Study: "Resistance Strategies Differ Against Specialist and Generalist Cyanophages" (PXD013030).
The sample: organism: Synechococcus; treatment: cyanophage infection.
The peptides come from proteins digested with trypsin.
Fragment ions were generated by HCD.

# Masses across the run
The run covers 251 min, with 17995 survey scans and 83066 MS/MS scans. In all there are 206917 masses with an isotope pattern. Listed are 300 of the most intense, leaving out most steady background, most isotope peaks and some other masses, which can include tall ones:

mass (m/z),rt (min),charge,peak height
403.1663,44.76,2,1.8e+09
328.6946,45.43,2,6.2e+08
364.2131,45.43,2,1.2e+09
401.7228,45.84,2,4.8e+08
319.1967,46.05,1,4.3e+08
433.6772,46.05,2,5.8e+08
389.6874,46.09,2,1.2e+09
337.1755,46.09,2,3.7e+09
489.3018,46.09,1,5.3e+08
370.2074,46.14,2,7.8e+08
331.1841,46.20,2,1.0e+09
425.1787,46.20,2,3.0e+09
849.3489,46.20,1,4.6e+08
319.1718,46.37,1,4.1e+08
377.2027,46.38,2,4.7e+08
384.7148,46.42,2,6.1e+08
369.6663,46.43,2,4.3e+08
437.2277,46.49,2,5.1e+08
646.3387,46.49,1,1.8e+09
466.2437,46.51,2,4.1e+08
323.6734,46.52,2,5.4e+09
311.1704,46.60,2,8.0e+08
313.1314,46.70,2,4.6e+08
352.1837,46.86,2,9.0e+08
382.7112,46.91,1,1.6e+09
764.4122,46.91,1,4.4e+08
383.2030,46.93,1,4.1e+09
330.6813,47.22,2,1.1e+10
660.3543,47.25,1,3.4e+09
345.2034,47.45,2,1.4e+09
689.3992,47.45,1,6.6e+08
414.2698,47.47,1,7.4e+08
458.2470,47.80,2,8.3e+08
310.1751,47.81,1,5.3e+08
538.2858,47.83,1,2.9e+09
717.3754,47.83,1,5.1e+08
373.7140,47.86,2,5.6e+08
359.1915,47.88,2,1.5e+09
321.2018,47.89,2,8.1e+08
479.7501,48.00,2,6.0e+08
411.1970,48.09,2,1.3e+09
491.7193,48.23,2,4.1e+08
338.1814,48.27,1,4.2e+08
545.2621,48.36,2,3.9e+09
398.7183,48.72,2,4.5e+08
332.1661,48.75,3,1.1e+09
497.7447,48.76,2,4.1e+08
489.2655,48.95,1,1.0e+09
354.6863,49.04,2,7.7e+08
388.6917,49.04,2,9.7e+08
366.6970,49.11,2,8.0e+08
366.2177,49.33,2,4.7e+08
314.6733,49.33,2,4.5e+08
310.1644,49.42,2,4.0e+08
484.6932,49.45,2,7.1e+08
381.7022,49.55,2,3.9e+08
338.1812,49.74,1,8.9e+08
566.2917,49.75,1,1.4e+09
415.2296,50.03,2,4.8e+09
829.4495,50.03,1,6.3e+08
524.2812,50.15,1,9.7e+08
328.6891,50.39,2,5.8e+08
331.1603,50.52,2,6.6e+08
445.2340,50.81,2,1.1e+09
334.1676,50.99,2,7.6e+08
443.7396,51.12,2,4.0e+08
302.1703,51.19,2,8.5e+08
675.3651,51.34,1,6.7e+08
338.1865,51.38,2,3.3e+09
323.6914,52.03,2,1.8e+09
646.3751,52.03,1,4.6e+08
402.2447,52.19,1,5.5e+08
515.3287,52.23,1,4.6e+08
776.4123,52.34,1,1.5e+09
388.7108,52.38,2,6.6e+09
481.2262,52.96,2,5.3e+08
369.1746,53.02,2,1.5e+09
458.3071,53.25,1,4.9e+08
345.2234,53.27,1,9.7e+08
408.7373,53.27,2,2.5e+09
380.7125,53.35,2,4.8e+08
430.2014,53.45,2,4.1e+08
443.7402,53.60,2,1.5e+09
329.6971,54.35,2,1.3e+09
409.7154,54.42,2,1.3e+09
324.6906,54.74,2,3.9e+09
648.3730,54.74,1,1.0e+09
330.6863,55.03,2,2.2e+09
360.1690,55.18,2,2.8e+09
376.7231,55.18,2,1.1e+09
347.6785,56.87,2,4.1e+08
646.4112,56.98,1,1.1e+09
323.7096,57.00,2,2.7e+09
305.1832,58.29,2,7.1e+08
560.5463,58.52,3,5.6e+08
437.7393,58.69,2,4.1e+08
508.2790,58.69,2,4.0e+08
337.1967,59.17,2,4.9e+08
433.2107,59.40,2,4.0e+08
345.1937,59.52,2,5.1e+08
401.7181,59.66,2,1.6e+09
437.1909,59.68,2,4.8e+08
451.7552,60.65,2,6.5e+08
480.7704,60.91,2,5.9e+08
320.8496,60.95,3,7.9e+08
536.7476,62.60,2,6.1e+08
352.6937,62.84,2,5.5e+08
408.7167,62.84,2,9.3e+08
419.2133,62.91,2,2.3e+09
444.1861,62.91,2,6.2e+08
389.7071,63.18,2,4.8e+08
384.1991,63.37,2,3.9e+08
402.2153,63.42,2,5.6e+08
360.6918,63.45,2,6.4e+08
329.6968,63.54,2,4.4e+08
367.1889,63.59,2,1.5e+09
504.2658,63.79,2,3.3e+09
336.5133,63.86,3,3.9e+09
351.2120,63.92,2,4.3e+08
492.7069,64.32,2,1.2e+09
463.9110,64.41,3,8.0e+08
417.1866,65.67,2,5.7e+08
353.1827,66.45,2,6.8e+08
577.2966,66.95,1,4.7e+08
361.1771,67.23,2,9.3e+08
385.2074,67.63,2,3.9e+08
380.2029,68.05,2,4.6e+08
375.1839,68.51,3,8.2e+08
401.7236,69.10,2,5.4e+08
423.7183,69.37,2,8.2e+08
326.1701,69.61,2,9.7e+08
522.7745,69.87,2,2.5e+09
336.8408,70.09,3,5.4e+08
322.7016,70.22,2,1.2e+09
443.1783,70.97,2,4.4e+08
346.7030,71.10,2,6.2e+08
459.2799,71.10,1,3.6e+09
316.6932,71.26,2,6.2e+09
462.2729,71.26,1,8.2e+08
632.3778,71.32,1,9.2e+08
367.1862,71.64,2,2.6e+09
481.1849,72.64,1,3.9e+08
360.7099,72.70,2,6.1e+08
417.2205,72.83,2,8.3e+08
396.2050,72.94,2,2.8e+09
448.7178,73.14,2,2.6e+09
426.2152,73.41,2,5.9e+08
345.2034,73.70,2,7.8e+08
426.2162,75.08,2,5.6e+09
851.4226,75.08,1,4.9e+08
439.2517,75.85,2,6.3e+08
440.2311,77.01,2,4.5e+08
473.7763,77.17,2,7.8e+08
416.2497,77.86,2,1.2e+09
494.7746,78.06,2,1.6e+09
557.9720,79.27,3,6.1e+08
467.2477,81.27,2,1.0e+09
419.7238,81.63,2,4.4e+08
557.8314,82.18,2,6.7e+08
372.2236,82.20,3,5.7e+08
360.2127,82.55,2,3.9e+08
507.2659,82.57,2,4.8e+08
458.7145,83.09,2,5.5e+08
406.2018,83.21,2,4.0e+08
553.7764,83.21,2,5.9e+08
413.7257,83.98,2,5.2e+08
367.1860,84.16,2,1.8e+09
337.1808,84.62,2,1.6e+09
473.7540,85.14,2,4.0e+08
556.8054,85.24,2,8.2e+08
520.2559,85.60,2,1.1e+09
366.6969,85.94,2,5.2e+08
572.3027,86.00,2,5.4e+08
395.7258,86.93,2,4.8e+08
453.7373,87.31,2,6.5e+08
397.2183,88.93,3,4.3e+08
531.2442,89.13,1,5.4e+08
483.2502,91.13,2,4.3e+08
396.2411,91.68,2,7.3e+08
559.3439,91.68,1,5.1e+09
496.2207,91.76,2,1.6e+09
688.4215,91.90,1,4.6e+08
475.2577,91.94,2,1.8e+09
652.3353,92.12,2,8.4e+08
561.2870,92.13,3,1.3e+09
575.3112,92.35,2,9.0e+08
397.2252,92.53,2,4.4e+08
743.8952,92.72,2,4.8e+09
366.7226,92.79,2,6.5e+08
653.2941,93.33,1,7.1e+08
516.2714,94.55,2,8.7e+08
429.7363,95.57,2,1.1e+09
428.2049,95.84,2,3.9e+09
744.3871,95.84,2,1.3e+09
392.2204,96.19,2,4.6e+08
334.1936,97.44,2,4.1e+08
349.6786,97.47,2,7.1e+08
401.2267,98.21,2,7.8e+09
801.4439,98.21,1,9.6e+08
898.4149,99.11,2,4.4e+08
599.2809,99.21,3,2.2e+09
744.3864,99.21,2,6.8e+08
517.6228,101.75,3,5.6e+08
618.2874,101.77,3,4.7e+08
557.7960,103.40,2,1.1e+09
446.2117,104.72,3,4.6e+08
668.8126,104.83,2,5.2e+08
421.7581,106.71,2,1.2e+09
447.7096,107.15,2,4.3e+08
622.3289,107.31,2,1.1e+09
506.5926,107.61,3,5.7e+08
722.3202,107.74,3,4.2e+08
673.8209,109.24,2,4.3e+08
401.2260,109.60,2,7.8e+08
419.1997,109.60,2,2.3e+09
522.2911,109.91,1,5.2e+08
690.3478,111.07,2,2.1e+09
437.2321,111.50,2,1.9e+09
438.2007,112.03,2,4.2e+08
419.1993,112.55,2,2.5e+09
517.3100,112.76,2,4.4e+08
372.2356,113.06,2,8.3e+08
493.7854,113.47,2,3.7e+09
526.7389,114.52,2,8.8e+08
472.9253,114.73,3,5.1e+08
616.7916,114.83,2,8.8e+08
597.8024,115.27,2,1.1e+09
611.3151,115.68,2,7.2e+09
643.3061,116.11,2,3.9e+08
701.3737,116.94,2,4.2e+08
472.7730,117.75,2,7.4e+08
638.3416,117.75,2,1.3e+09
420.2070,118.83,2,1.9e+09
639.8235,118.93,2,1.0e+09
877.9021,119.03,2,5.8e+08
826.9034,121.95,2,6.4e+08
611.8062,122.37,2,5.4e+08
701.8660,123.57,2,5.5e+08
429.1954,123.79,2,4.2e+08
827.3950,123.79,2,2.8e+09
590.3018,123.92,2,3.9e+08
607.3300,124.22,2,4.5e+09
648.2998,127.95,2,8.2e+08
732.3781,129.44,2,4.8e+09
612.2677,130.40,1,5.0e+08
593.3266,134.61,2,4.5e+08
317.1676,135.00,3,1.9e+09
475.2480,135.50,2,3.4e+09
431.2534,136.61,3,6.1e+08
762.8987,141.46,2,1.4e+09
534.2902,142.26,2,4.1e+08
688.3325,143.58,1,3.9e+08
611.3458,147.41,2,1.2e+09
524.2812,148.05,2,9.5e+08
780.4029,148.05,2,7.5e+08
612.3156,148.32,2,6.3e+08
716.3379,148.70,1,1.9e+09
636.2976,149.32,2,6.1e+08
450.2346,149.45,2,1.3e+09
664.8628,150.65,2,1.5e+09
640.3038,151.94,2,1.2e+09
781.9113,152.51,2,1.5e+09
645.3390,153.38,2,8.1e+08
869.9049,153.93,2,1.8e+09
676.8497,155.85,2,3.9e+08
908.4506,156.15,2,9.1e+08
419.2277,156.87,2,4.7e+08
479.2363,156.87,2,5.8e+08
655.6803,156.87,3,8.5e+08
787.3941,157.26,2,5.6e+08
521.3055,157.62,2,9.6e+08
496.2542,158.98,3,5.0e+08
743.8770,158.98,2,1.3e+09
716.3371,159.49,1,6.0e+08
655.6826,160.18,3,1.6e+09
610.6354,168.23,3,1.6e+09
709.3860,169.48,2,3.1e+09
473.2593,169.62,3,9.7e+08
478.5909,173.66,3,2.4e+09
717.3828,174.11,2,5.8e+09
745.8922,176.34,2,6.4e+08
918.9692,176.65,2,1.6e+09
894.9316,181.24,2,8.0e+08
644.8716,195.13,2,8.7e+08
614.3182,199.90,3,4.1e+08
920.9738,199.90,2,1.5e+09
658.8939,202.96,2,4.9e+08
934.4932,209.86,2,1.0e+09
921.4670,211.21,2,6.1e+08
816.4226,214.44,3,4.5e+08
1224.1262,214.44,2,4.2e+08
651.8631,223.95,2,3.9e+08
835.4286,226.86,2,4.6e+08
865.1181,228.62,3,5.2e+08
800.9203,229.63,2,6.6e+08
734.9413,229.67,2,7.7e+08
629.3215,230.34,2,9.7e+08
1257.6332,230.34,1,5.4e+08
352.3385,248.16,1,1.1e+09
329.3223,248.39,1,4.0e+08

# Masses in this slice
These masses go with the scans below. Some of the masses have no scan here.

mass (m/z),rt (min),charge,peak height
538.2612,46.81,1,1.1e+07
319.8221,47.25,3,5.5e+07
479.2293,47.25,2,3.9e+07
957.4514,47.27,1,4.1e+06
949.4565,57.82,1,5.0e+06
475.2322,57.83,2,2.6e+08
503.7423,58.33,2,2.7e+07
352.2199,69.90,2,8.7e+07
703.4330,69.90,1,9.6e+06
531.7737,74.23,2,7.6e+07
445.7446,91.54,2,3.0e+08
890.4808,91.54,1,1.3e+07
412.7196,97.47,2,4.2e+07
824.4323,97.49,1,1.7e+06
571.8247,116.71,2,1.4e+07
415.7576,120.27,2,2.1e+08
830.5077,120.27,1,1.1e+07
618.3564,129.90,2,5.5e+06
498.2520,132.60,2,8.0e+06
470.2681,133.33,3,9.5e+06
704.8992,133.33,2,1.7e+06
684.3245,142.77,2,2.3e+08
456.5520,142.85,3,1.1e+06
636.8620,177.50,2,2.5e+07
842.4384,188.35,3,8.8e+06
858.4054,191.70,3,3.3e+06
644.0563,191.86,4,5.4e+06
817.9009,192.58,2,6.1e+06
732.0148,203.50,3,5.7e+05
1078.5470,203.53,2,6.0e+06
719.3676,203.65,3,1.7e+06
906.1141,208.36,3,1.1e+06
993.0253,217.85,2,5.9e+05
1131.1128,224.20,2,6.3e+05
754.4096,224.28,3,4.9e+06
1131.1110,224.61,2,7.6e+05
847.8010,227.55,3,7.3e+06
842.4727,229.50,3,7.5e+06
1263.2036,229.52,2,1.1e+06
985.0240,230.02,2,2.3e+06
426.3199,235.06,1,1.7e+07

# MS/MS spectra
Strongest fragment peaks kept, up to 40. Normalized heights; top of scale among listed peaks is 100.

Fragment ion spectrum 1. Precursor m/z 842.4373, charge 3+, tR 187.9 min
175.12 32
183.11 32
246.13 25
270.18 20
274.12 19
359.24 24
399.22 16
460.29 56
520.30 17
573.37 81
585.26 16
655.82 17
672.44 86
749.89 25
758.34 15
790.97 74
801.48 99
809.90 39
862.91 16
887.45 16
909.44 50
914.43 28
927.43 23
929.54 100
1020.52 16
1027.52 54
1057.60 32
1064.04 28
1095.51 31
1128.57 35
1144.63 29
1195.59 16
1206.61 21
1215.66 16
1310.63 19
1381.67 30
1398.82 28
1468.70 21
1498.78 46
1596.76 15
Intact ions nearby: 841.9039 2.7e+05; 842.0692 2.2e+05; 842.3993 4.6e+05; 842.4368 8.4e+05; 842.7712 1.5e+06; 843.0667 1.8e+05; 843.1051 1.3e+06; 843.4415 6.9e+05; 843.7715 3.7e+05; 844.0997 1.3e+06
First choice: IGVESFGSHLPADASQQEVLTAIR
Confidence: 0.99
Peaks accounted for: 175.12: y1+; 270.18: b3+; 359.24: y3+; 399.22: b4+; 460.29: y4+; 520.30: y9-H2O++; 573.37: y5+; 655.82: b13++; 672.44: y6+; 749.89: y14++; 801.48: y7+; 862.91: b17++; 914.43: b9+; 927.43: b18++; 929.54: y8+; 1020.52: y19++; 1027.52: b10+; 1057.60: y9+; 1064.04: y20++; 1128.57: y21++; 1144.63: y10+; 1195.59: b12+; 1206.61: y23++; 1215.66: y11+; 1310.63: b13+; 1381.67: b14+; 1468.70: b15+; 1498.78: y14+; 1596.76: b16+

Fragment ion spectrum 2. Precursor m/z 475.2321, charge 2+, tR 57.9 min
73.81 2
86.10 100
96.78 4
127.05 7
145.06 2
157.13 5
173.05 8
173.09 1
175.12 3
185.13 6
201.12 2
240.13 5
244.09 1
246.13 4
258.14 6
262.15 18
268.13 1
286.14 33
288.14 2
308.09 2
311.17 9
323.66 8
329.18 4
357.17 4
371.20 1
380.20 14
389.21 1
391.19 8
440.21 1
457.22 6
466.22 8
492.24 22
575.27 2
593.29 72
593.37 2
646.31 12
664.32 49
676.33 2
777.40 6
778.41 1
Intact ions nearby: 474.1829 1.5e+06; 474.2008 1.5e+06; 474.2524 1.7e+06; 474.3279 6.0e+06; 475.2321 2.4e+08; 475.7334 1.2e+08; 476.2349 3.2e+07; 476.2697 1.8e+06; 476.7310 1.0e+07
First choice: GDLATTESR
Confidence: 0.99
Peaks accounted for: 86.10: imm. L/I; 145.06: a2+; 157.13: int. LA-CO; 173.05: b2+; 173.09: int. AT; 175.12: y1+; 185.13: int. LA; 258.14: a3+; 262.15: y2+; 268.13: b3-H2O+; 286.14: b3+; 288.14: y5-H2O++; 323.66: y6-H2O++; 329.18: a4+; 357.17: b4+; 380.20: y7-H2O++; 389.21: y7++; 391.19: y3+; 440.21: b5-H2O+; 466.22: prec-H2O++; 492.24: y4+; 575.27: y5-H2O+; 593.29: y5+; 646.31: y6-H2O+; 664.32: y6+

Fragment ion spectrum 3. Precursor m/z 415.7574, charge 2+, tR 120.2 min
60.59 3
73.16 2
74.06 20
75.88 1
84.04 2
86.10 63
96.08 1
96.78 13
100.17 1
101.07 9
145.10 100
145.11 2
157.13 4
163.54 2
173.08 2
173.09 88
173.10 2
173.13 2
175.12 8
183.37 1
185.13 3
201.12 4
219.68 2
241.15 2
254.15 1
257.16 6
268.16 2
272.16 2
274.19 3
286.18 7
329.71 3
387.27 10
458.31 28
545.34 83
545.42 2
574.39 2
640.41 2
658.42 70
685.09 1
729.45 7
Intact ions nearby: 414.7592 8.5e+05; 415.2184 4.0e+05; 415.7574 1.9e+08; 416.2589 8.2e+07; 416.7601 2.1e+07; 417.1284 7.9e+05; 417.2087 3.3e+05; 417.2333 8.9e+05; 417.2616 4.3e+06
First choice: TALSGLIR
Confidence: 0.80
Peaks accounted for: 74.06: a1+; 86.10: imm. L/I; 145.10: a2+; 157.13: int. AL-CO; 173.09: b2+; 173.13: int. LS-CO; 175.12: y1+; 185.13: int. AL; 201.12: int. LS; 254.15: int. ALS-H2O; 268.16: b3-H2O+; 272.16: int. ALS; 286.18: b3+; 329.71: y6++; 458.31: y4+; 545.34: y5+; 640.41: y6-H2O+; 658.42: y6+; 729.45: y7+

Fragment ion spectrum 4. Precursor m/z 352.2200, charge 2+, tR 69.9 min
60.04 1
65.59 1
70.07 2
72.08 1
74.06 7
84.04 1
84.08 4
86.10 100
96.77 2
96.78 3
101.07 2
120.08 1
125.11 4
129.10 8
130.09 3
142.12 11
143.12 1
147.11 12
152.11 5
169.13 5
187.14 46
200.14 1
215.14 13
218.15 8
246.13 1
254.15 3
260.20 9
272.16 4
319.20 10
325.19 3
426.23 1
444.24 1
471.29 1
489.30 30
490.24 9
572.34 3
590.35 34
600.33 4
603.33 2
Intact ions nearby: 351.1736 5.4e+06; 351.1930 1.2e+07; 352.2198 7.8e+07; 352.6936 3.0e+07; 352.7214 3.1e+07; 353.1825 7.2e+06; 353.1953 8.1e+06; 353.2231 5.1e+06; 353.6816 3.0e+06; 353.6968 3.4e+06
First choice: LTGLTAK
Confidence: 0.98
Peaks accounted for: 74.06: imm. T; 84.08: imm. K-NH3; 86.10: imm. L/I; 129.10: y1-H2O+; 130.09: y1-NH3+; 147.11: y1+; 187.14: a2+; 200.14: y2-H2O+; 215.14: b2+; 218.15: y2+; 254.15: b3-H2O+; 272.16: b3+; 319.20: y3+; 471.29: y5-H2O+; 489.30: y5+; 572.34: y6-H2O+; 590.35: y6+

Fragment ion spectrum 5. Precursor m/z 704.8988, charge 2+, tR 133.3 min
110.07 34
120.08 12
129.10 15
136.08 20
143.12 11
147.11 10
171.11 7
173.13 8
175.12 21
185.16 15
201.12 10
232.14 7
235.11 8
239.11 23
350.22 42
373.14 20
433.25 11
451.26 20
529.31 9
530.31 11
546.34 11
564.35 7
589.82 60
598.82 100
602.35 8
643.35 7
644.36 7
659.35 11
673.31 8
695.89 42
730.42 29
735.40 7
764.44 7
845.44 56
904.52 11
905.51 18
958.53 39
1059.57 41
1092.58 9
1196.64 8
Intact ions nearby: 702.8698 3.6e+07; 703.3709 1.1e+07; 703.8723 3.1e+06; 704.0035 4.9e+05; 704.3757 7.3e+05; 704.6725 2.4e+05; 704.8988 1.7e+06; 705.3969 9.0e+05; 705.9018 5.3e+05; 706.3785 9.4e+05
First choice: LVHTLN(+0.98)GSGLAIGR
Confidence: 0.98
Peaks accounted for: 110.07: imm. H; 143.12: int. GL-CO; 171.11: int. GL; 175.12: y1+; 185.16: a2+; 232.14: y2+; 239.11: int. HT; 350.22: b3+; 433.25: b4-H2O+; 451.26: b4+; 546.34: b5-H2O+; 564.35: b5+; 589.82: y12-H2O++; 598.82: y12++; 695.89: prec-H2O++; 730.42: y8+; 845.44: y9+; 958.53: y10+; 1059.57: y11+; 1196.64: y12+

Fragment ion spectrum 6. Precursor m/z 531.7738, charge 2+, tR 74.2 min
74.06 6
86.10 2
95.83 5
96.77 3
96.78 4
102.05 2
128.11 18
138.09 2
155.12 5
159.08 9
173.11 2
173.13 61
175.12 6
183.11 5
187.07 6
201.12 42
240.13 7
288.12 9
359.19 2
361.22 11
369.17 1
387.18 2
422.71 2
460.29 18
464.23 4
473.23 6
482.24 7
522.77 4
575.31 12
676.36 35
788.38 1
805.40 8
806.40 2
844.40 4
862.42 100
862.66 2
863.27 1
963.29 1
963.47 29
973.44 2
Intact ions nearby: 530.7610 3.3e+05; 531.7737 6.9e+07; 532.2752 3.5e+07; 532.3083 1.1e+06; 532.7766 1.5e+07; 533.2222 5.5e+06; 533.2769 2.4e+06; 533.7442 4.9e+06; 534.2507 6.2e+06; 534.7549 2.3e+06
First choice: VTGETDVSVR
Confidence: 0.99
Peaks accounted for: 74.06: imm. T; 102.05: imm. E; 159.08: int. TG; 173.13: a2+; 175.12: y1+; 183.11: b2-H2O+; 187.07: int. GE; 201.12: b2+; 240.13: b3-H2O+; 288.12: int. TGE; 359.19: a4+; 361.22: y3+; 369.17: b4-H2O+; 387.18: b4+; 422.71: y8-H2O++; 460.29: y4+; 473.23: y9-H2O++; 482.24: y9++; 522.77: prec-H2O++; 575.31: y5+; 676.36: y6+; 805.40: y7+; 862.42: y8+; 963.47: y9+

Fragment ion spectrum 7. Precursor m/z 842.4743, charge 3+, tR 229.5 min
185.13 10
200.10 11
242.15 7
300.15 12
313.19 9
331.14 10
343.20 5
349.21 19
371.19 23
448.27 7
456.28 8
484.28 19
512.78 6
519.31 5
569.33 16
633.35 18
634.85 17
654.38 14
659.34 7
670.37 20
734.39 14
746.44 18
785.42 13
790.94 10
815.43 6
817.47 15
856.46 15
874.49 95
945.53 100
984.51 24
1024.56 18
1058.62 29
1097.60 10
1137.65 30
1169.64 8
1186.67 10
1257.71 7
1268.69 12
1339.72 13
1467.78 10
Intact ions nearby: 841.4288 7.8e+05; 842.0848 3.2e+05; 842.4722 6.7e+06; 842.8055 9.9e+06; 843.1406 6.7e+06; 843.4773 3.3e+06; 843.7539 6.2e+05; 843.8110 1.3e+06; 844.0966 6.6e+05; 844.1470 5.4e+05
First choice: AIGELPSKEVLMAQIAGAINAVTTK
Confidence: 0.99
Peaks accounted for: 185.13: b2+; 200.10: int. AQ; 242.15: b3+; 300.15: int. IGE; 313.19: int. PSK; 331.14: int. MAQ; 343.20: a4+; 349.21: y3+; 371.19: b4+; 448.27: y4+; 456.28: a5+; 484.28: b5+; 512.78: b10++; 519.31: y5+; 569.33: b11++; 633.35: y6+; 634.85: b12++; 654.38: int. PSKEVL; 670.37: b13++; 734.39: b14++; 746.44: y7+; 790.94: b15++; 817.47: y8+; 874.49: y9+; 945.53: y10+; 1024.56: b10+; 1058.62: y11+; 1137.65: b11+; 1169.64: y12-NH3+; 1186.67: y12+; 1257.71: y13+; 1268.69: b12+; 1339.72: b13+; 1467.78: b14+

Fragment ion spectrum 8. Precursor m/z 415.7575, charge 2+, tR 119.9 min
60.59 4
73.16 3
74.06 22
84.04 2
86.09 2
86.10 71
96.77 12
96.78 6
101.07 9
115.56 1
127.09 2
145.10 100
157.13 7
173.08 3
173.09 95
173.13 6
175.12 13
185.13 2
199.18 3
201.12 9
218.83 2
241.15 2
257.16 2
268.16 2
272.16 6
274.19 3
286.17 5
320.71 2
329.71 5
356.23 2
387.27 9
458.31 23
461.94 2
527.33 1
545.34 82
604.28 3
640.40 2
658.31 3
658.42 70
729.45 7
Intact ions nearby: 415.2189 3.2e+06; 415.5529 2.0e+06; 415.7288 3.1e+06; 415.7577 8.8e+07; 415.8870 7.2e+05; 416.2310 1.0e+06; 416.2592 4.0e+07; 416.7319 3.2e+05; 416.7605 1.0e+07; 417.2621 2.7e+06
First choice: TALSGLIR
Confidence: 0.85
Peaks accounted for: 74.06: a1+; 86.10: imm. L/I; 145.10: a2+; 157.13: int. AL-CO; 173.09: b2+; 173.13: int. LS-CO; 175.12: y1+; 185.13: int. AL; 201.12: int. LS; 268.16: b3-H2O+; 272.16: int. ALS; 286.17: b3+; 320.71: y6-H2O++; 329.71: y6++; 356.23: y7-H2O++; 458.31: y4+; 527.33: y5-H2O+; 545.34: y5+; 640.40: y6-H2O+; 658.42: y6+; 729.45: y7+

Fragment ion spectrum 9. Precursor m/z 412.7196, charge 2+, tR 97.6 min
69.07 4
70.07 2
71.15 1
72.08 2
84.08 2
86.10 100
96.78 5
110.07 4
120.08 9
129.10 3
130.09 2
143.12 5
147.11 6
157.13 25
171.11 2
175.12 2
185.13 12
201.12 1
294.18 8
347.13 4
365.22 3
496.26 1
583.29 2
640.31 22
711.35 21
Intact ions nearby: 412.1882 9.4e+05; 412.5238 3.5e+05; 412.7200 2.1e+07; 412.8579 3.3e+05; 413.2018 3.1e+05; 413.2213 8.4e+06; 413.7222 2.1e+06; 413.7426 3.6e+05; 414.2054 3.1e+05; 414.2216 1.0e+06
First choice: IAGSMAFK
Confidence: 0.99
Peaks accounted for: 84.08: imm. K-NH3; 86.10: imm. L/I; 120.08: imm. F; 129.10: y1-H2O+; 130.09: y1-NH3+; 147.11: y1+; 157.13: a2+; 185.13: b2+; 294.18: y2+; 347.13: int. AGSM; 365.22: y3+; 496.26: y4+; 583.29: y5+; 640.31: y6+; 711.35: y7+

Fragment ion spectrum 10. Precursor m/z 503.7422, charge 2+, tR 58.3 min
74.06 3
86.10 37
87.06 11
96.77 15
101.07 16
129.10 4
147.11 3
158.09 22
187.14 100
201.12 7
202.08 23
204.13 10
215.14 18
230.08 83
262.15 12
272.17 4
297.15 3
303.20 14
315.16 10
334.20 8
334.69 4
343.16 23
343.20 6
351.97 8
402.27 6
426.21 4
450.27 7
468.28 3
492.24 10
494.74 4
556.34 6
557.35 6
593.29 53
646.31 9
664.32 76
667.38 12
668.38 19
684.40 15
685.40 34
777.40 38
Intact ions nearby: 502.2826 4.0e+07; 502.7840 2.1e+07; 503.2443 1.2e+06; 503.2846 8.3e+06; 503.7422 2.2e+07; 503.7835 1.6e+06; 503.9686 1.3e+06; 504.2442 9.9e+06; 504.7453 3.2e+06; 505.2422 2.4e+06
Compared with scan 2, this peptide measures about 57.02 Da heavier. Shared peaks include scan 2's y2+, y4+, y5+ and y6+. Moved by the same mass: scan 2's b2+ to 230.08, b3+ to 343.16.
First choice: (+57.02)-GDLATTESR
Confidence: 0.60
Alternative assignments: GD(+57.02)LATTESR [0.10]
Positional isomers that this scan does not fully resolve.
Peaks accounted for (first sequence): 74.06: imm. T; 86.10: imm. L/I; 87.06: a1+; 158.09: y1-NH3+; 202.08: a2+; 230.08: b2+; 262.15: y2+; 315.16: a3+; 343.16: b3+; 492.24: y4+; 494.74: prec-H2O++; 593.29: y5+; 646.31: y6-H2O+; 664.32: y6+; 777.40: y7+

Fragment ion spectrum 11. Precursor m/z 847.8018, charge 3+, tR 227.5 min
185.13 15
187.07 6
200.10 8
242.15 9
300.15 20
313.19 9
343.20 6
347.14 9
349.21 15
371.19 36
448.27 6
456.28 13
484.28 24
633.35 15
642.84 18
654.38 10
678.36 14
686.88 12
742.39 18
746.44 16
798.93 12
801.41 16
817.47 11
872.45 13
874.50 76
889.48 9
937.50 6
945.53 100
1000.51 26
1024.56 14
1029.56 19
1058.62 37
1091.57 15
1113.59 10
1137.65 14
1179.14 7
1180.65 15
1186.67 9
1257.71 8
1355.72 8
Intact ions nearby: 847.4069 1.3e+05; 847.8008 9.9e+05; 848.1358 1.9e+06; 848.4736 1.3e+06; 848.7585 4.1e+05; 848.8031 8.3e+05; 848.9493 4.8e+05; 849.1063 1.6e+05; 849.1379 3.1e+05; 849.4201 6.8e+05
Relative to scan 7, this peptide measures about 15.98 Da heavier. The peaks in common include scan 7's y6+, y7+, y8+, y9+, y10+, y11+, y12+ and y13+. Shifted by that mass, divided by the ion's charge: that scan's b12++ to 642.84, b13+ to 1355.72, b13++ to 678.36, b14++ to 742.39, b15++ to 798.93.
First choice: AIGELPSKEVLM(+15.99)AQIAGAINAVTTK
Confidence: 0.99
Peaks accounted for: 185.13: b2+; 187.07: int. GE; 200.10: int. AQ; 242.15: b3+; 300.15: int. IGE; 313.19: int. PSK; 343.20: a4+; 347.14: int. M(+15.99)AQ; 349.21: y3+; 371.19: b4+; 448.27: y4+; 456.28: a5+; 484.28: b5+; 633.35: y6+; 642.84: b12++; 654.38: int. PSKEVL; 678.36: b13++; 742.39: b14++; 746.44: y7+; 798.93: b15++; 817.47: y8+; 874.50: y9+; 889.48: b18-H2O++; 945.53: y10+; 1024.56: b10+; 1029.56: y20++; 1058.62: y11+; 1137.65: b11+; 1179.14: y23++; 1186.67: y12+; 1257.71: y13+; 1355.72: b13+

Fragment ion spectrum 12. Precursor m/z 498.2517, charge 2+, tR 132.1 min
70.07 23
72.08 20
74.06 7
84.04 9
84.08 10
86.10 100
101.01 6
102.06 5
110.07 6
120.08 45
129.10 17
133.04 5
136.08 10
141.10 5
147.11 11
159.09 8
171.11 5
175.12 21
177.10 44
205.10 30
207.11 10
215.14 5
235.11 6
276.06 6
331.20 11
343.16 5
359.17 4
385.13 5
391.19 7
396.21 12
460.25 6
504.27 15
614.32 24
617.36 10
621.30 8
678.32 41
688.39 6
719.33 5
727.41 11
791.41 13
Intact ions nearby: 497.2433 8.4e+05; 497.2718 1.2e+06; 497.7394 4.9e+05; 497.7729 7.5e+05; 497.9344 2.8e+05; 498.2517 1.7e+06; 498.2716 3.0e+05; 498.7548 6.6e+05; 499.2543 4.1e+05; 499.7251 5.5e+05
First choice: GFLGGM(+15.99)LER
Confidence: 0.95
Peaks accounted for: 84.04: imm. E-H2O; 86.10: imm. L/I; 102.06: imm. E; 120.08: imm. F; 171.11: int. LG; 175.12: y1+; 177.10: a2+; 205.10: b2+; 396.21: y7++; 614.32: y6-CH4SO+; 621.30: y5+; 678.32: y6+; 727.41: y7-CH4SO+; 791.41: y7+

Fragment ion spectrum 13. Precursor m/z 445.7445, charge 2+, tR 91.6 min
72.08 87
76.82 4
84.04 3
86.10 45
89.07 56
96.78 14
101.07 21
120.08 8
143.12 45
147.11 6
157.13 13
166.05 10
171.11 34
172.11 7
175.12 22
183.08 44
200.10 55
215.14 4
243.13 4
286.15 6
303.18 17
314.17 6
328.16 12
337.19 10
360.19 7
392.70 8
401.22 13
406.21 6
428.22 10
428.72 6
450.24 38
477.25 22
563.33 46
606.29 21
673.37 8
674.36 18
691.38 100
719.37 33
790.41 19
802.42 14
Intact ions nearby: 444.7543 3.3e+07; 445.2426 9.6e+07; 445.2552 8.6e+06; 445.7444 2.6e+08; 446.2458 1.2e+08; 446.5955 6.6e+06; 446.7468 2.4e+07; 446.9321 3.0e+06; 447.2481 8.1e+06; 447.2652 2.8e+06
First choice: AQQLFQR
Confidence: 0.99
Peaks accounted for: 84.04: imm. Q-NH3; 86.10: imm. L/I; 101.07: imm. Q; 120.08: imm. F; 172.11: a2+; 175.12: y1+; 183.08: b2-NH3+; 200.10: b2+; 286.15: y2-NH3+; 303.18: y2+; 328.16: b3+; 450.24: y3+; 563.33: y4+; 674.36: y5-NH3+; 691.38: y5+; 802.42: y6-NH3+
Further peaks fit a co-eluting peptide: VALEAC(+57.02)VK/2 at m/z 445.24, with 147.11: y1+; 171.11: b2+; 406.21: y3+; 477.25: y4+; 606.29: y5+; 719.37: y6+; 790.41: y7+

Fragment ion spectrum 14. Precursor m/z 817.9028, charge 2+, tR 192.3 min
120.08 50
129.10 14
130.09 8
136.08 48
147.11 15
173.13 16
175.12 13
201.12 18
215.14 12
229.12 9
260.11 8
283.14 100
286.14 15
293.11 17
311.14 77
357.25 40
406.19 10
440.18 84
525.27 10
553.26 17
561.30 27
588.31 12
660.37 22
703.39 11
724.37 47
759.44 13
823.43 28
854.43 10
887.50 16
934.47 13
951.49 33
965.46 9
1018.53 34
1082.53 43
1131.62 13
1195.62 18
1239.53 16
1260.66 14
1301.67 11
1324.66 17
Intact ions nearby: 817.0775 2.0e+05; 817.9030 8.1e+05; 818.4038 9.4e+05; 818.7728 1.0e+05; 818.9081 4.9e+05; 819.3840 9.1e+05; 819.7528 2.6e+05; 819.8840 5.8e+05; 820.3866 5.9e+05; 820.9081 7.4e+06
First choice: FYEIMQVYGM(+15.99)PLK
Confidence: 0.99
Peaks accounted for: 120.08: imm. F; 129.10: y1-H2O+; 130.09: y1-NH3+; 136.08: imm. Y; 147.11: y1+; 260.11: int. MQ; 283.14: a2+; 293.11: int. YE; 311.14: b2+; 357.25: y3+; 406.19: int. YEI; 440.18: b3+; 525.27: a4+; 553.26: b4+; 561.30: y5+; 660.37: y6-CH4SO+; 724.37: y6+; 759.44: y7-CH4SO+; 823.43: y7+; 887.50: y8-CH4SO+; 934.47: y8-NH3+; 951.49: y8+; 1018.53: y9-CH4SO+; 1082.53: y9+; 1131.62: y10-CH4SO+; 1195.62: y10+; 1260.66: y11-CH4SO+; 1324.66: y11+

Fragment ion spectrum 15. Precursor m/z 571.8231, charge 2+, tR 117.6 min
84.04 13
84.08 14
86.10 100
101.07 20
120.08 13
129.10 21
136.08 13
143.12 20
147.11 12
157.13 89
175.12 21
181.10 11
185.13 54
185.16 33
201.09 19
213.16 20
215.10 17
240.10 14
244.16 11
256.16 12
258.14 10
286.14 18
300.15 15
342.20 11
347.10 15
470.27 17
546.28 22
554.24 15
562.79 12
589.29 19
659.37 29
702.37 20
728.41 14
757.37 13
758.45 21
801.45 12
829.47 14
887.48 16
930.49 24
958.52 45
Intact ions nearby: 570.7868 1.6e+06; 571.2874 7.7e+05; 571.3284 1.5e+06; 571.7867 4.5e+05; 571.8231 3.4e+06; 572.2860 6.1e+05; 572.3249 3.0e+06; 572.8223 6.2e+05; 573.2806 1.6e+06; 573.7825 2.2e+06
First choice: AIAEVLSQSPK
Confidence: 0.99
Peaks accounted for: 84.04: imm. E-H2O; 84.08: imm. K-NH3; 86.10: imm. L/I; 101.07: imm. Q; 129.10: y1-H2O+; 147.11: y1+; 157.13: a2+; 185.13: b2+; 185.16: int. VL-CO; 201.09: int. AE; 213.16: int. VL; 244.16: y2+; 256.16: b3+; 300.15: int. AEV; 342.20: int. EVL; 546.28: y5+; 659.37: y6+; 887.48: y8+; 958.52: y9+

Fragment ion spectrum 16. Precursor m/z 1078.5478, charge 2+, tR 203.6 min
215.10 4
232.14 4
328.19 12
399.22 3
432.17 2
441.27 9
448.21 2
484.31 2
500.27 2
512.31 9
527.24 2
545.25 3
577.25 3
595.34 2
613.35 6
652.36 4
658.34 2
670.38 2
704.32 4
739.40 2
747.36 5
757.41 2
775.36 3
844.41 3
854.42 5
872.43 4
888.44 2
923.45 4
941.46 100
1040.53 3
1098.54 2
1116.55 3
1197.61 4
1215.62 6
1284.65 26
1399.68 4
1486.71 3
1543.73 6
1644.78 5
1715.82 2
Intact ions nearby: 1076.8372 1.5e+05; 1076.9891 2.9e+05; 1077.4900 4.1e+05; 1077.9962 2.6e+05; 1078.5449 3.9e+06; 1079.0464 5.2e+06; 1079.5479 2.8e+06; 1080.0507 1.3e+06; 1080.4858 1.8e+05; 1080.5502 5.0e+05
First choice: DVILATGSDPFVPPGIETDGR
Confidence: 0.99
Peaks accounted for: 215.10: b2+; 232.14: y2+; 328.19: b3+; 441.27: b4+; 448.21: y4+; 484.31: a5+; 512.31: b5+; 577.25: y5+; 595.34: b6-H2O+; 613.35: b6+; 652.36: b7-H2O+; 670.38: b7+; 739.40: b8-H2O+; 747.36: y7+; 844.41: y8+; 854.42: b9-H2O+; 872.43: b9+; 923.45: y9-H2O+; 941.46: y9+; 1040.53: y10+; 1098.54: b11-H2O+; 1116.55: b11+; 1197.61: b12-H2O+; 1215.62: b12+; 1284.65: y12+; 1399.68: y13+; 1486.71: y14+; 1543.73: y15+; 1644.78: y16+; 1715.82: y17+

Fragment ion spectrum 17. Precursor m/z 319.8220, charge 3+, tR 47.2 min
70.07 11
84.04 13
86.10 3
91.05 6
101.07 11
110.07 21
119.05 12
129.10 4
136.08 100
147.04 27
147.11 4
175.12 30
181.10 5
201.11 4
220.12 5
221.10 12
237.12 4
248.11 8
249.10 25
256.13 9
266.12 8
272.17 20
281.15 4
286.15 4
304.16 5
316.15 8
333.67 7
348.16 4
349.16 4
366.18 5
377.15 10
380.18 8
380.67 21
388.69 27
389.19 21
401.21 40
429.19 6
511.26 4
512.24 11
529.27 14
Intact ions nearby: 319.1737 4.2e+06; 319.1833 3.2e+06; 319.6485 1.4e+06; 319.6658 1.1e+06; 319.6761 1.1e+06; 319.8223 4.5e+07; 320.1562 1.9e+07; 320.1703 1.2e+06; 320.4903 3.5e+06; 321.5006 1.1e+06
First choice: YQHQPER
Confidence: 0.99
Peaks accounted for: 70.07: imm. P; 84.04: imm. E-H2O; 101.07: imm. Q; 110.07: imm. H; 136.08: imm. Y; 175.12: y1+; 201.11: y3++; 256.13: y4-H2O++; 266.12: int. QH; 286.15: y2-H2O+; 304.16: y2+; 333.67: y5++; 388.69: y6-H2O++; 389.19: y6-NH3++; 401.21: y3+; 429.19: b3+; 511.26: y4-H2O+; 512.24: y4-NH3+; 529.27: y4+

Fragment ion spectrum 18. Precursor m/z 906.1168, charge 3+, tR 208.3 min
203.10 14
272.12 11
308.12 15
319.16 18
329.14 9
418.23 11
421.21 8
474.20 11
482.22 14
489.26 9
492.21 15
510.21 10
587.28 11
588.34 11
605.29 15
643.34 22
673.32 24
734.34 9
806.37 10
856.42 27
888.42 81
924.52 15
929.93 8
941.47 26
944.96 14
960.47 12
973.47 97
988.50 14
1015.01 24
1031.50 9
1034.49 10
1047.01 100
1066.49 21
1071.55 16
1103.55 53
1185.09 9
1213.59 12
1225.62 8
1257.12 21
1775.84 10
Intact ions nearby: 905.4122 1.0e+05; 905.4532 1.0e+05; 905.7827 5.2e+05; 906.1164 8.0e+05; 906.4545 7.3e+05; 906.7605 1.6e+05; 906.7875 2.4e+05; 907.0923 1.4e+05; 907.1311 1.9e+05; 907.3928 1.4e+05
First choice: no confident match

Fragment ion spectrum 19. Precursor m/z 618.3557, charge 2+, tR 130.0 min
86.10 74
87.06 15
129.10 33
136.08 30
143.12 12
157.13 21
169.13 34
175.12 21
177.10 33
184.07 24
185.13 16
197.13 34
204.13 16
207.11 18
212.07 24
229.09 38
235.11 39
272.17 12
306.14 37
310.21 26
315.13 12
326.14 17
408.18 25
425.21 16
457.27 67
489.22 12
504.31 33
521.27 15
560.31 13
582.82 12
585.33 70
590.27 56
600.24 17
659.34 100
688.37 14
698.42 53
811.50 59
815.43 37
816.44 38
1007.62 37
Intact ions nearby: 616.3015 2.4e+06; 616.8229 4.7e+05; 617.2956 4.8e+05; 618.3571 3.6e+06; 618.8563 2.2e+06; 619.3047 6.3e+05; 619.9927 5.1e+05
First choice: NNPVLIGAPGVGK
Confidence: 0.99
Peaks accounted for: 86.10: imm. L/I; 87.06: a1+; 129.10: y1-H2O+; 169.13: int. PV-CO; 197.13: int. PV; 204.13: y2+; 212.07: b2-NH3+; 229.09: b2+; 310.21: int. PVL; 326.14: b3+; 408.18: b4-NH3+; 425.21: b4+; 457.27: y5+; 504.31: y11++; 521.27: b5-NH3+; 585.33: y7+; 698.42: y8+; 811.50: y9+; 1007.62: y11+

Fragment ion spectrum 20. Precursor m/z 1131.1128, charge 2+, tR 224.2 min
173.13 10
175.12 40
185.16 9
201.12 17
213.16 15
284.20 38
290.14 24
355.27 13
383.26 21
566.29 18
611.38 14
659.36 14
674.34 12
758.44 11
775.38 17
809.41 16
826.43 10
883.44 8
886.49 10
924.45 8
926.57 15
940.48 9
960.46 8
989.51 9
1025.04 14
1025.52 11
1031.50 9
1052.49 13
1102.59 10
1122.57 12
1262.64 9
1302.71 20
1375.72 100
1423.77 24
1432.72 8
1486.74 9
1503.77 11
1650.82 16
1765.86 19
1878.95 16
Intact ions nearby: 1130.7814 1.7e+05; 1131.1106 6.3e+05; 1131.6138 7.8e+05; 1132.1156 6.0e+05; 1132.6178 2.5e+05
First choice: none found

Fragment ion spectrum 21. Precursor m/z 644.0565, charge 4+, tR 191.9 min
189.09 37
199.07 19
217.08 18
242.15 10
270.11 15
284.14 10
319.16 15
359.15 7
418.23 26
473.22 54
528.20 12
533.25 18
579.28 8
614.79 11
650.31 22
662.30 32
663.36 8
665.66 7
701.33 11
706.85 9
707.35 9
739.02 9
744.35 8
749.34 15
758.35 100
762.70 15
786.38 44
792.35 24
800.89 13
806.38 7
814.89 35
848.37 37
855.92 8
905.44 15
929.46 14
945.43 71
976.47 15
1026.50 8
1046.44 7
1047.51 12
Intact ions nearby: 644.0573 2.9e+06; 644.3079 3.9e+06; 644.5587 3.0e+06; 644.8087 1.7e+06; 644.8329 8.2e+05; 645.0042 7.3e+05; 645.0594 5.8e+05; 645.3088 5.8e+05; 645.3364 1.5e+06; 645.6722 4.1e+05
First choice: DTAAYGHFGRPDLNLPWEDVGDK
Confidence: 0.99
Peaks accounted for: 189.09: a2+; 199.07: b2-H2O+; 217.08: b2+; 270.11: b3-H2O+; 284.14: int. PW; 319.16: y3+; 359.15: b4+; 418.23: y4+; 473.22: y8++; 528.20: int. PWED; 533.25: y5+; 662.30: y6+; 665.66: y17+++; 701.33: b13++; 739.02: y19+++; 749.34: b14-H2O++; 758.35: b14++; 762.70: y20+++; 786.38: y21+++; 806.38: b15-NH3++; 814.89: b15++; 848.37: y7+; 855.92: y15++; 929.46: y16++; 945.43: y8+; 1026.50: y18++

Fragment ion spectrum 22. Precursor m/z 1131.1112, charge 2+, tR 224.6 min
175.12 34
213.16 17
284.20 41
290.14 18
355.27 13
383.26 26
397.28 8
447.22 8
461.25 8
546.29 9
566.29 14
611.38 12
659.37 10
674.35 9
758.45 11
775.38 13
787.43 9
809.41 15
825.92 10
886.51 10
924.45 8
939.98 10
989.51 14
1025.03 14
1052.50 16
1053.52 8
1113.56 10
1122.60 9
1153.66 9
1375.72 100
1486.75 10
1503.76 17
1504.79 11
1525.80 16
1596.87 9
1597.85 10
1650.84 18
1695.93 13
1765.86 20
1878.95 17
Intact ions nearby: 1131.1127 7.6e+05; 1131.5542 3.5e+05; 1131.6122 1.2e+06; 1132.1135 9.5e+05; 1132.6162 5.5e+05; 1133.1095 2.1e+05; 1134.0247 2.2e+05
First choice: no confident match

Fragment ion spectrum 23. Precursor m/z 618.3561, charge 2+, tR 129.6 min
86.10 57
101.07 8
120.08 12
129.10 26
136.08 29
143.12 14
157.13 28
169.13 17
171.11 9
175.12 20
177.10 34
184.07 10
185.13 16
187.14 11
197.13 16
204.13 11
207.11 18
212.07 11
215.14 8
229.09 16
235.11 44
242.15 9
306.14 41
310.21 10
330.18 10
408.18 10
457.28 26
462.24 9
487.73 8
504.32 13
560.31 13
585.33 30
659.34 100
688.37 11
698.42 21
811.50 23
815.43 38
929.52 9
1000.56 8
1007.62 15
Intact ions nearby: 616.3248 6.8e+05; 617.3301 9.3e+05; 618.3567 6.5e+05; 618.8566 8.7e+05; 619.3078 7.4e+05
The same precursor as scan 19 and at about the same time. The peaks in common include that scan's b2+, y2+, y5+, y7+, y8+, y9+, y11+ and y11++.
First choice: NNPVLIGAPGVGK
Confidence: 0.99
Peaks accounted for: 86.10: imm. L/I; 129.10: y1-H2O+; 204.13: y2+; 212.07: b2-NH3+; 229.09: b2+; 242.15: int. IGA; 310.21: int. PVL; 408.18: b4-NH3+; 457.28: y5+; 504.32: y11++; 585.33: y7+; 698.42: y8+; 811.50: y9+; 1007.62: y11+

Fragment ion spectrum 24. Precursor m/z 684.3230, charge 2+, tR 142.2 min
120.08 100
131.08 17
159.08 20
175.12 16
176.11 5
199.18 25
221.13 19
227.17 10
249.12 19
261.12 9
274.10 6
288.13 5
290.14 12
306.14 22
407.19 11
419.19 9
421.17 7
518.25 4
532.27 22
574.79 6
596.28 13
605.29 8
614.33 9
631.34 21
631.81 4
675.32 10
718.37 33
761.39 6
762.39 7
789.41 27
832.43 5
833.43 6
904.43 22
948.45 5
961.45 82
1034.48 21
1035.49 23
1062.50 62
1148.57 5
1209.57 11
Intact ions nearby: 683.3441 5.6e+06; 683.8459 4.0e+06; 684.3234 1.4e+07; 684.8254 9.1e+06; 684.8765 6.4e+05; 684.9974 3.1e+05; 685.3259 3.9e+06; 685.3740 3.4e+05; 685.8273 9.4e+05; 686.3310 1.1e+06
First choice: SAFTGDASVLEDR
Confidence: 0.99
Peaks accounted for: 120.08: imm. F; 131.08: a2+; 159.08: b2+; 175.12: y1+; 221.13: int. FT-CO; 249.12: int. FT; 274.10: int. TGD; 288.13: b3-H2O+; 290.14: y2+; 306.14: b3+; 407.19: b4+; 419.19: y3+; 421.17: int. FTGD; 532.27: y4+; 596.28: y11-H2O++; 605.29: y11++; 631.34: y5+; 631.81: y12-H2O++; 675.32: prec-H2O++; 718.37: y6+; 789.41: y7+; 904.43: y8+; 961.45: y9+; 1062.50: y10+; 1209.57: y11+

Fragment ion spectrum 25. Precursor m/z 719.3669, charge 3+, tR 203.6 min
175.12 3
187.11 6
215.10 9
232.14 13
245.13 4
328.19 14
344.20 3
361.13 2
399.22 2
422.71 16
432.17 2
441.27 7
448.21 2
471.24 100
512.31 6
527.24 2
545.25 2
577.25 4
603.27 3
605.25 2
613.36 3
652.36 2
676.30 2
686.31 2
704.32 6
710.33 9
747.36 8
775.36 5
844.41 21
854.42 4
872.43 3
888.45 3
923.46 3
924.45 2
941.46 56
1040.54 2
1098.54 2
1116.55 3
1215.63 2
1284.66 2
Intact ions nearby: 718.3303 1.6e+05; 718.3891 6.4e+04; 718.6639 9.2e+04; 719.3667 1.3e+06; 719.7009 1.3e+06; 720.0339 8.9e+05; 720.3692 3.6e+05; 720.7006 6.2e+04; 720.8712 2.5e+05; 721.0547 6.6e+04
Same neutral mass as scan 16, at another charge and at about the same time. The peaks in common include scan 16's y2+, y4+, y5+, y7+, y8+, y9+, y10+ and y12+.
First choice: DVILATGSDPFVPPGIETDGR
Confidence: 0.99
Peaks accounted for: 175.12: y1+; 187.11: a2+; 215.10: b2+; 232.14: y2+; 245.13: int. PF; 328.19: b3+; 344.20: int. PFV; 361.13: int. TGSD; 422.71: y8++; 441.27: b4+; 448.21: y4+; 471.24: y9++; 512.31: b5+; 577.25: y5+; 613.36: b6+; 652.36: b7-H2O+; 747.36: y7+; 844.41: y8+; 854.42: b9-H2O+; 872.43: b9+; 923.46: y9-H2O+; 941.46: y9+; 1040.54: y10+; 1098.54: b11-H2O+; 1116.55: b11+; 1215.63: b12+; 1284.66: y12+

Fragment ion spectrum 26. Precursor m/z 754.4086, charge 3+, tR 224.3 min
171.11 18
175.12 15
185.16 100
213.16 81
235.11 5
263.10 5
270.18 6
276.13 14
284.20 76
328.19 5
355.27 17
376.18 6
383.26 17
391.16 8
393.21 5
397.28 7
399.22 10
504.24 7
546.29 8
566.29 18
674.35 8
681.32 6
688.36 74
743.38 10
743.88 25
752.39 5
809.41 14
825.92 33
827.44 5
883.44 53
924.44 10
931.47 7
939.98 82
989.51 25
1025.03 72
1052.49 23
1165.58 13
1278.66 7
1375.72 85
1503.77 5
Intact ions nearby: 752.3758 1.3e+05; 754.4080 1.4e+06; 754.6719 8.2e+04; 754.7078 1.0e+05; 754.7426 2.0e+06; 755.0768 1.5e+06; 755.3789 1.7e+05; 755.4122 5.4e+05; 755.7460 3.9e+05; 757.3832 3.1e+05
First choice: not identified

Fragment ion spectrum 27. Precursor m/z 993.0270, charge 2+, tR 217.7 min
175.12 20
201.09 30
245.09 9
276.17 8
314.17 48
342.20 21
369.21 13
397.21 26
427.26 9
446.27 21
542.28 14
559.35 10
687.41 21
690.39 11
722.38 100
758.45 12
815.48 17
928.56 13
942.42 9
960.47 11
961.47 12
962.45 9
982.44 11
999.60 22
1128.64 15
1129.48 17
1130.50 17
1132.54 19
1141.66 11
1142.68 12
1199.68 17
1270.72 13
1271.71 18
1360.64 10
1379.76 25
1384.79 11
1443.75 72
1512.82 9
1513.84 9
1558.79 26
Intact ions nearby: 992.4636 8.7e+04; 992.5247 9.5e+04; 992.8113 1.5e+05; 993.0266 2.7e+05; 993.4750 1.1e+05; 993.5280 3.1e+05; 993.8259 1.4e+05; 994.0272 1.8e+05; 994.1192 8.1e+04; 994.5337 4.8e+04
First choice: AELLDPM(+15.99)AEALQQLGLTR
Confidence: 0.90
Peaks accounted for: 175.12: y1+; 201.09: b2+; 245.09: int. PM(+15.99); 276.17: y2+; 314.17: b3+; 342.20: int. LLD; 427.26: b4+; 446.27: y4+; 542.28: b5+; 559.35: y5+; 687.41: y6+; 690.39: y13-CH4SO++; 722.38: y13++; 815.48: y7+; 928.56: y8+; 999.60: y9+; 1128.64: y10+; 1199.68: y11+; 1379.76: y13-CH4SO+; 1443.75: y13+; 1558.79: y14+

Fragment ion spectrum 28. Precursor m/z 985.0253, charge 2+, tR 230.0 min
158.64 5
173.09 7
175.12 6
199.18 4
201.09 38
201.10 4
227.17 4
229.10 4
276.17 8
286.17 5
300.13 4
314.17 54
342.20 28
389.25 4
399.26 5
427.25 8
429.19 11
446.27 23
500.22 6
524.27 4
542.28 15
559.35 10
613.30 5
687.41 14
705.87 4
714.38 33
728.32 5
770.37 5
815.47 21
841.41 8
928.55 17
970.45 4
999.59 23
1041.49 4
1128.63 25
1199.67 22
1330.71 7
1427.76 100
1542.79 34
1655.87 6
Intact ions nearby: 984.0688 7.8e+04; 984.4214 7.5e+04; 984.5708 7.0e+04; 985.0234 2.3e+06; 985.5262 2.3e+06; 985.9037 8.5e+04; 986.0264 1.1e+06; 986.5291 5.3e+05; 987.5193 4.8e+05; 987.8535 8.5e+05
Against scan 27, the neutral mass is about 16.00 Da lighter. The peaks in common include that scan's y4+, y5+, y6+, y7+, y8+, y9+, y10+ and y11+. Moved by the same mass, divided by the ion's charge: that scan's y13+ to 1427.76, y13++ to 714.38, y14+ to 1542.79.
First choice: AELLDPMAEALQQLGLTR
Confidence: 0.99
Peaks accounted for: 173.09: a2+; 175.12: y1+; 199.18: int. LL-CO; 201.09: b2+; 201.10: int. PM-CO; 227.17: int. LL; 229.10: int. PM; 276.17: y2+; 286.17: a3+; 300.13: int. PMA; 314.17: b3+; 342.20: int. LLD; 389.25: y3+; 399.26: a4+; 427.25: b4+; 446.27: y4+; 500.22: int. PMAEA; 524.27: b5-H2O+; 542.28: b5+; 559.35: y5+; 613.30: int. PMAEAL; 687.41: y6+; 705.87: y13-NH3++; 714.38: y13++; 770.37: b7+; 815.47: y7+; 841.41: b8+; 928.55: y8+; 970.45: b9+; 999.59: y9+; 1041.49: b10+; 1128.63: y10+; 1199.67: y11+; 1330.71: y12+; 1427.76: y13+; 1542.79: y14+; 1655.87: y15+

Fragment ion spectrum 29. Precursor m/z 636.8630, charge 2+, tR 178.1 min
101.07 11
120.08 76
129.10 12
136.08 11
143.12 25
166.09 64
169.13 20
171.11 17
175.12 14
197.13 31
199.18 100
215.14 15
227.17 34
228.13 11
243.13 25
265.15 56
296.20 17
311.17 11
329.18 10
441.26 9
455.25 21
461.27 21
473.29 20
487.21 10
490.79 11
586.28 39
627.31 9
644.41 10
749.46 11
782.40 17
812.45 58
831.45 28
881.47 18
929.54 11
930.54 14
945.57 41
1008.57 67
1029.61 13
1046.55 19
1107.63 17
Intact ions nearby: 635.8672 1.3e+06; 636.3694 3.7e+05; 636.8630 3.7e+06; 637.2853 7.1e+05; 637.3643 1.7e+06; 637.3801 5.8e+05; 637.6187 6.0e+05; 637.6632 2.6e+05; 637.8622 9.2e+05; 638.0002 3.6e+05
First choice: LIDQDKVPVVF
Confidence: 0.99
Peaks accounted for: 101.07: imm. Q; 120.08: imm. F; 166.09: y1+; 169.13: int. VP-CO; 197.13: int. VP; 199.18: a2+; 227.17: b2+; 265.15: y2+; 296.20: int. VPV; 455.25: b8++; 461.27: y4+; 487.21: int. DQDK; 812.45: b7+; 1008.57: b9+; 1046.55: y9+; 1107.63: b10+

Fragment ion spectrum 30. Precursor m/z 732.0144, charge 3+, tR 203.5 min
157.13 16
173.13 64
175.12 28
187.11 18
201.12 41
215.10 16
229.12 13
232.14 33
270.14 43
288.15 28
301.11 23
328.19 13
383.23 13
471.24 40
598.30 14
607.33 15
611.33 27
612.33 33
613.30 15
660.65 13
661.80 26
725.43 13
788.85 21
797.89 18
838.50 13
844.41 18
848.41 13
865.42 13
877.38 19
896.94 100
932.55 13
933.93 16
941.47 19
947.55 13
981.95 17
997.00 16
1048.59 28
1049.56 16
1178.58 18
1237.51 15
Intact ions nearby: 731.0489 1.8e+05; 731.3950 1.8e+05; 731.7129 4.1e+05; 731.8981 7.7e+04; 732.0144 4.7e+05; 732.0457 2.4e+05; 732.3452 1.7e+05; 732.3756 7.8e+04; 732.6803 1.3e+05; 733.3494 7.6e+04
First choice: DVILATGSDPFVPPGIETDGR and a calcium ion in place of two protons (+37.947 Da), position not fixed by the fragments
Confidence: 0.40
Peaks accounted for: 175.12: y1+; 187.11: a2+; 215.10: b2+; 232.14: y2+; 328.19: b3+; 471.24: y9++; 660.65: y19+++; 844.41: y8+; 877.38: y17++; 933.93: y18++; 941.47: y9+; 981.95: y19-NH3++

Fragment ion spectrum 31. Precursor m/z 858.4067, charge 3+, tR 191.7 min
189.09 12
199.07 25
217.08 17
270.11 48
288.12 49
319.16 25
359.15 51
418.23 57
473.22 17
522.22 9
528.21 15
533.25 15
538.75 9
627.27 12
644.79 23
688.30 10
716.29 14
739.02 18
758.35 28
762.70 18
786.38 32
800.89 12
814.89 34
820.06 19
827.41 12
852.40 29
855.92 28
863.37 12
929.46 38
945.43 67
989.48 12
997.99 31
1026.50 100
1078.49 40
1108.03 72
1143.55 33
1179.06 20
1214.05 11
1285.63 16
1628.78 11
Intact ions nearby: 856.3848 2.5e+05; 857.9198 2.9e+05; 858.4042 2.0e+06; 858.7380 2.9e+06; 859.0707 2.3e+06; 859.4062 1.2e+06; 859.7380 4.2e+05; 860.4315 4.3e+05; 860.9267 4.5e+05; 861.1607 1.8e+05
Same neutral mass as scan 21, at another charge and at about the same time. The peaks in common include scan 21's y5+, y8+, y8++, y15++, y16++, y18++, y20+++ and y21+++.
First choice: DTAAYGHFGRPDLNLPWEDVGDK
Confidence: 0.99
Peaks accounted for: 189.09: a2+; 199.07: b2-H2O+; 217.08: b2+; 270.11: b3-H2O+; 288.12: b3+; 319.16: y3+; 359.15: b4+; 418.23: y4+; 473.22: y8++; 522.22: b5+; 528.21: int. PWED; 533.25: y5+; 538.75: b10++; 627.27: int. PWEDV; 644.79: b12++; 688.30: a7+; 716.29: b7+; 758.35: b14++; 762.70: y20+++; 786.38: y21+++; 814.89: b15++; 820.06: y22+++; 827.41: y14++; 852.40: prec-H2O+++; 855.92: y15++; 863.37: b8+; 929.46: y16++; 945.43: y8+; 997.99: y17++; 1026.50: y18++; 1078.49: b19++; 1108.03: y19++; 1143.55: y20++; 1179.06: y21++; 1214.05: b22++; 1285.63: y11+; 1628.78: b15+

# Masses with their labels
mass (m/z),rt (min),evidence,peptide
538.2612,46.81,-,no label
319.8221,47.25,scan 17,YQHQPER
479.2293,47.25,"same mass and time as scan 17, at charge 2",YQHQPER
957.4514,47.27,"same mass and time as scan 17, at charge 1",YQHQPER
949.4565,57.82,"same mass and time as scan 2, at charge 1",GDLATTESR
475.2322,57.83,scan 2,GDLATTESR
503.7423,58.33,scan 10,(+57.02)-GDLATTESR (uncertain)
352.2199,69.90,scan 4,LTGLTAK
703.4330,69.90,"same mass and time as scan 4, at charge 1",LTGLTAK
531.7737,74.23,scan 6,VTGETDVSVR
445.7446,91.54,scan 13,AQQLFQR
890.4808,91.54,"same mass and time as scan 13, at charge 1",AQQLFQR
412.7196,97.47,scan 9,IAGSMAFK
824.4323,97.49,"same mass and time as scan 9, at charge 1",IAGSMAFK
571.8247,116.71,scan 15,AIAEVLSQSPK
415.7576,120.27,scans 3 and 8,TALSGLIR
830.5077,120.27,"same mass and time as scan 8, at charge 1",TALSGLIR
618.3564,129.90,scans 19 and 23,NNPVLIGAPGVGK
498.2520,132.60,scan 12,GFLGGM(+15.99)LER
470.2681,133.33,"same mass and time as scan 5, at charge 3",LVHTLN(+0.98)GSGLAIGR
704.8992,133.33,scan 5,LVHTLN(+0.98)GSGLAIGR
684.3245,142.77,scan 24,SAFTGDASVLEDR
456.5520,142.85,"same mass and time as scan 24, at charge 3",SAFTGDASVLEDR
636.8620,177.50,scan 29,LIDQDKVPVVF
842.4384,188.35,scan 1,IGVESFGSHLPADASQQEVLTAIR
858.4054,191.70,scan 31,DTAAYGHFGRPDLNLPWEDVGDK
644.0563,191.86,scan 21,DTAAYGHFGRPDLNLPWEDVGDK
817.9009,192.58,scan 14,FYEIMQVYGM(+15.99)PLK
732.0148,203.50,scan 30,DVILATGSDPFVPPGIETDGR with a calcium ion in place of two protons (+37.947 Da) (unlocalised) (only a guess)
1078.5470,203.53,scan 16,DVILATGSDPFVPPGIETDGR
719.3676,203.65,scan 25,DVILATGSDPFVPPGIETDGR
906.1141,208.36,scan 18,no label
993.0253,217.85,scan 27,AELLDPM(+15.99)AEALQQLGLTR
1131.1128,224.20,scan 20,no label
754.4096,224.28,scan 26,no label
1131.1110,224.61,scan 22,no label
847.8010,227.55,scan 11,AIGELPSKEVLM(+15.99)AQIAGAINAVTTK
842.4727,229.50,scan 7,AIGELPSKEVLMAQIAGAINAVTTK
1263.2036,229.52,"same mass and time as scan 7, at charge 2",AIGELPSKEVLMAQIAGAINAVTTK
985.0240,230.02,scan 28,AELLDPMAEALQQLGLTR
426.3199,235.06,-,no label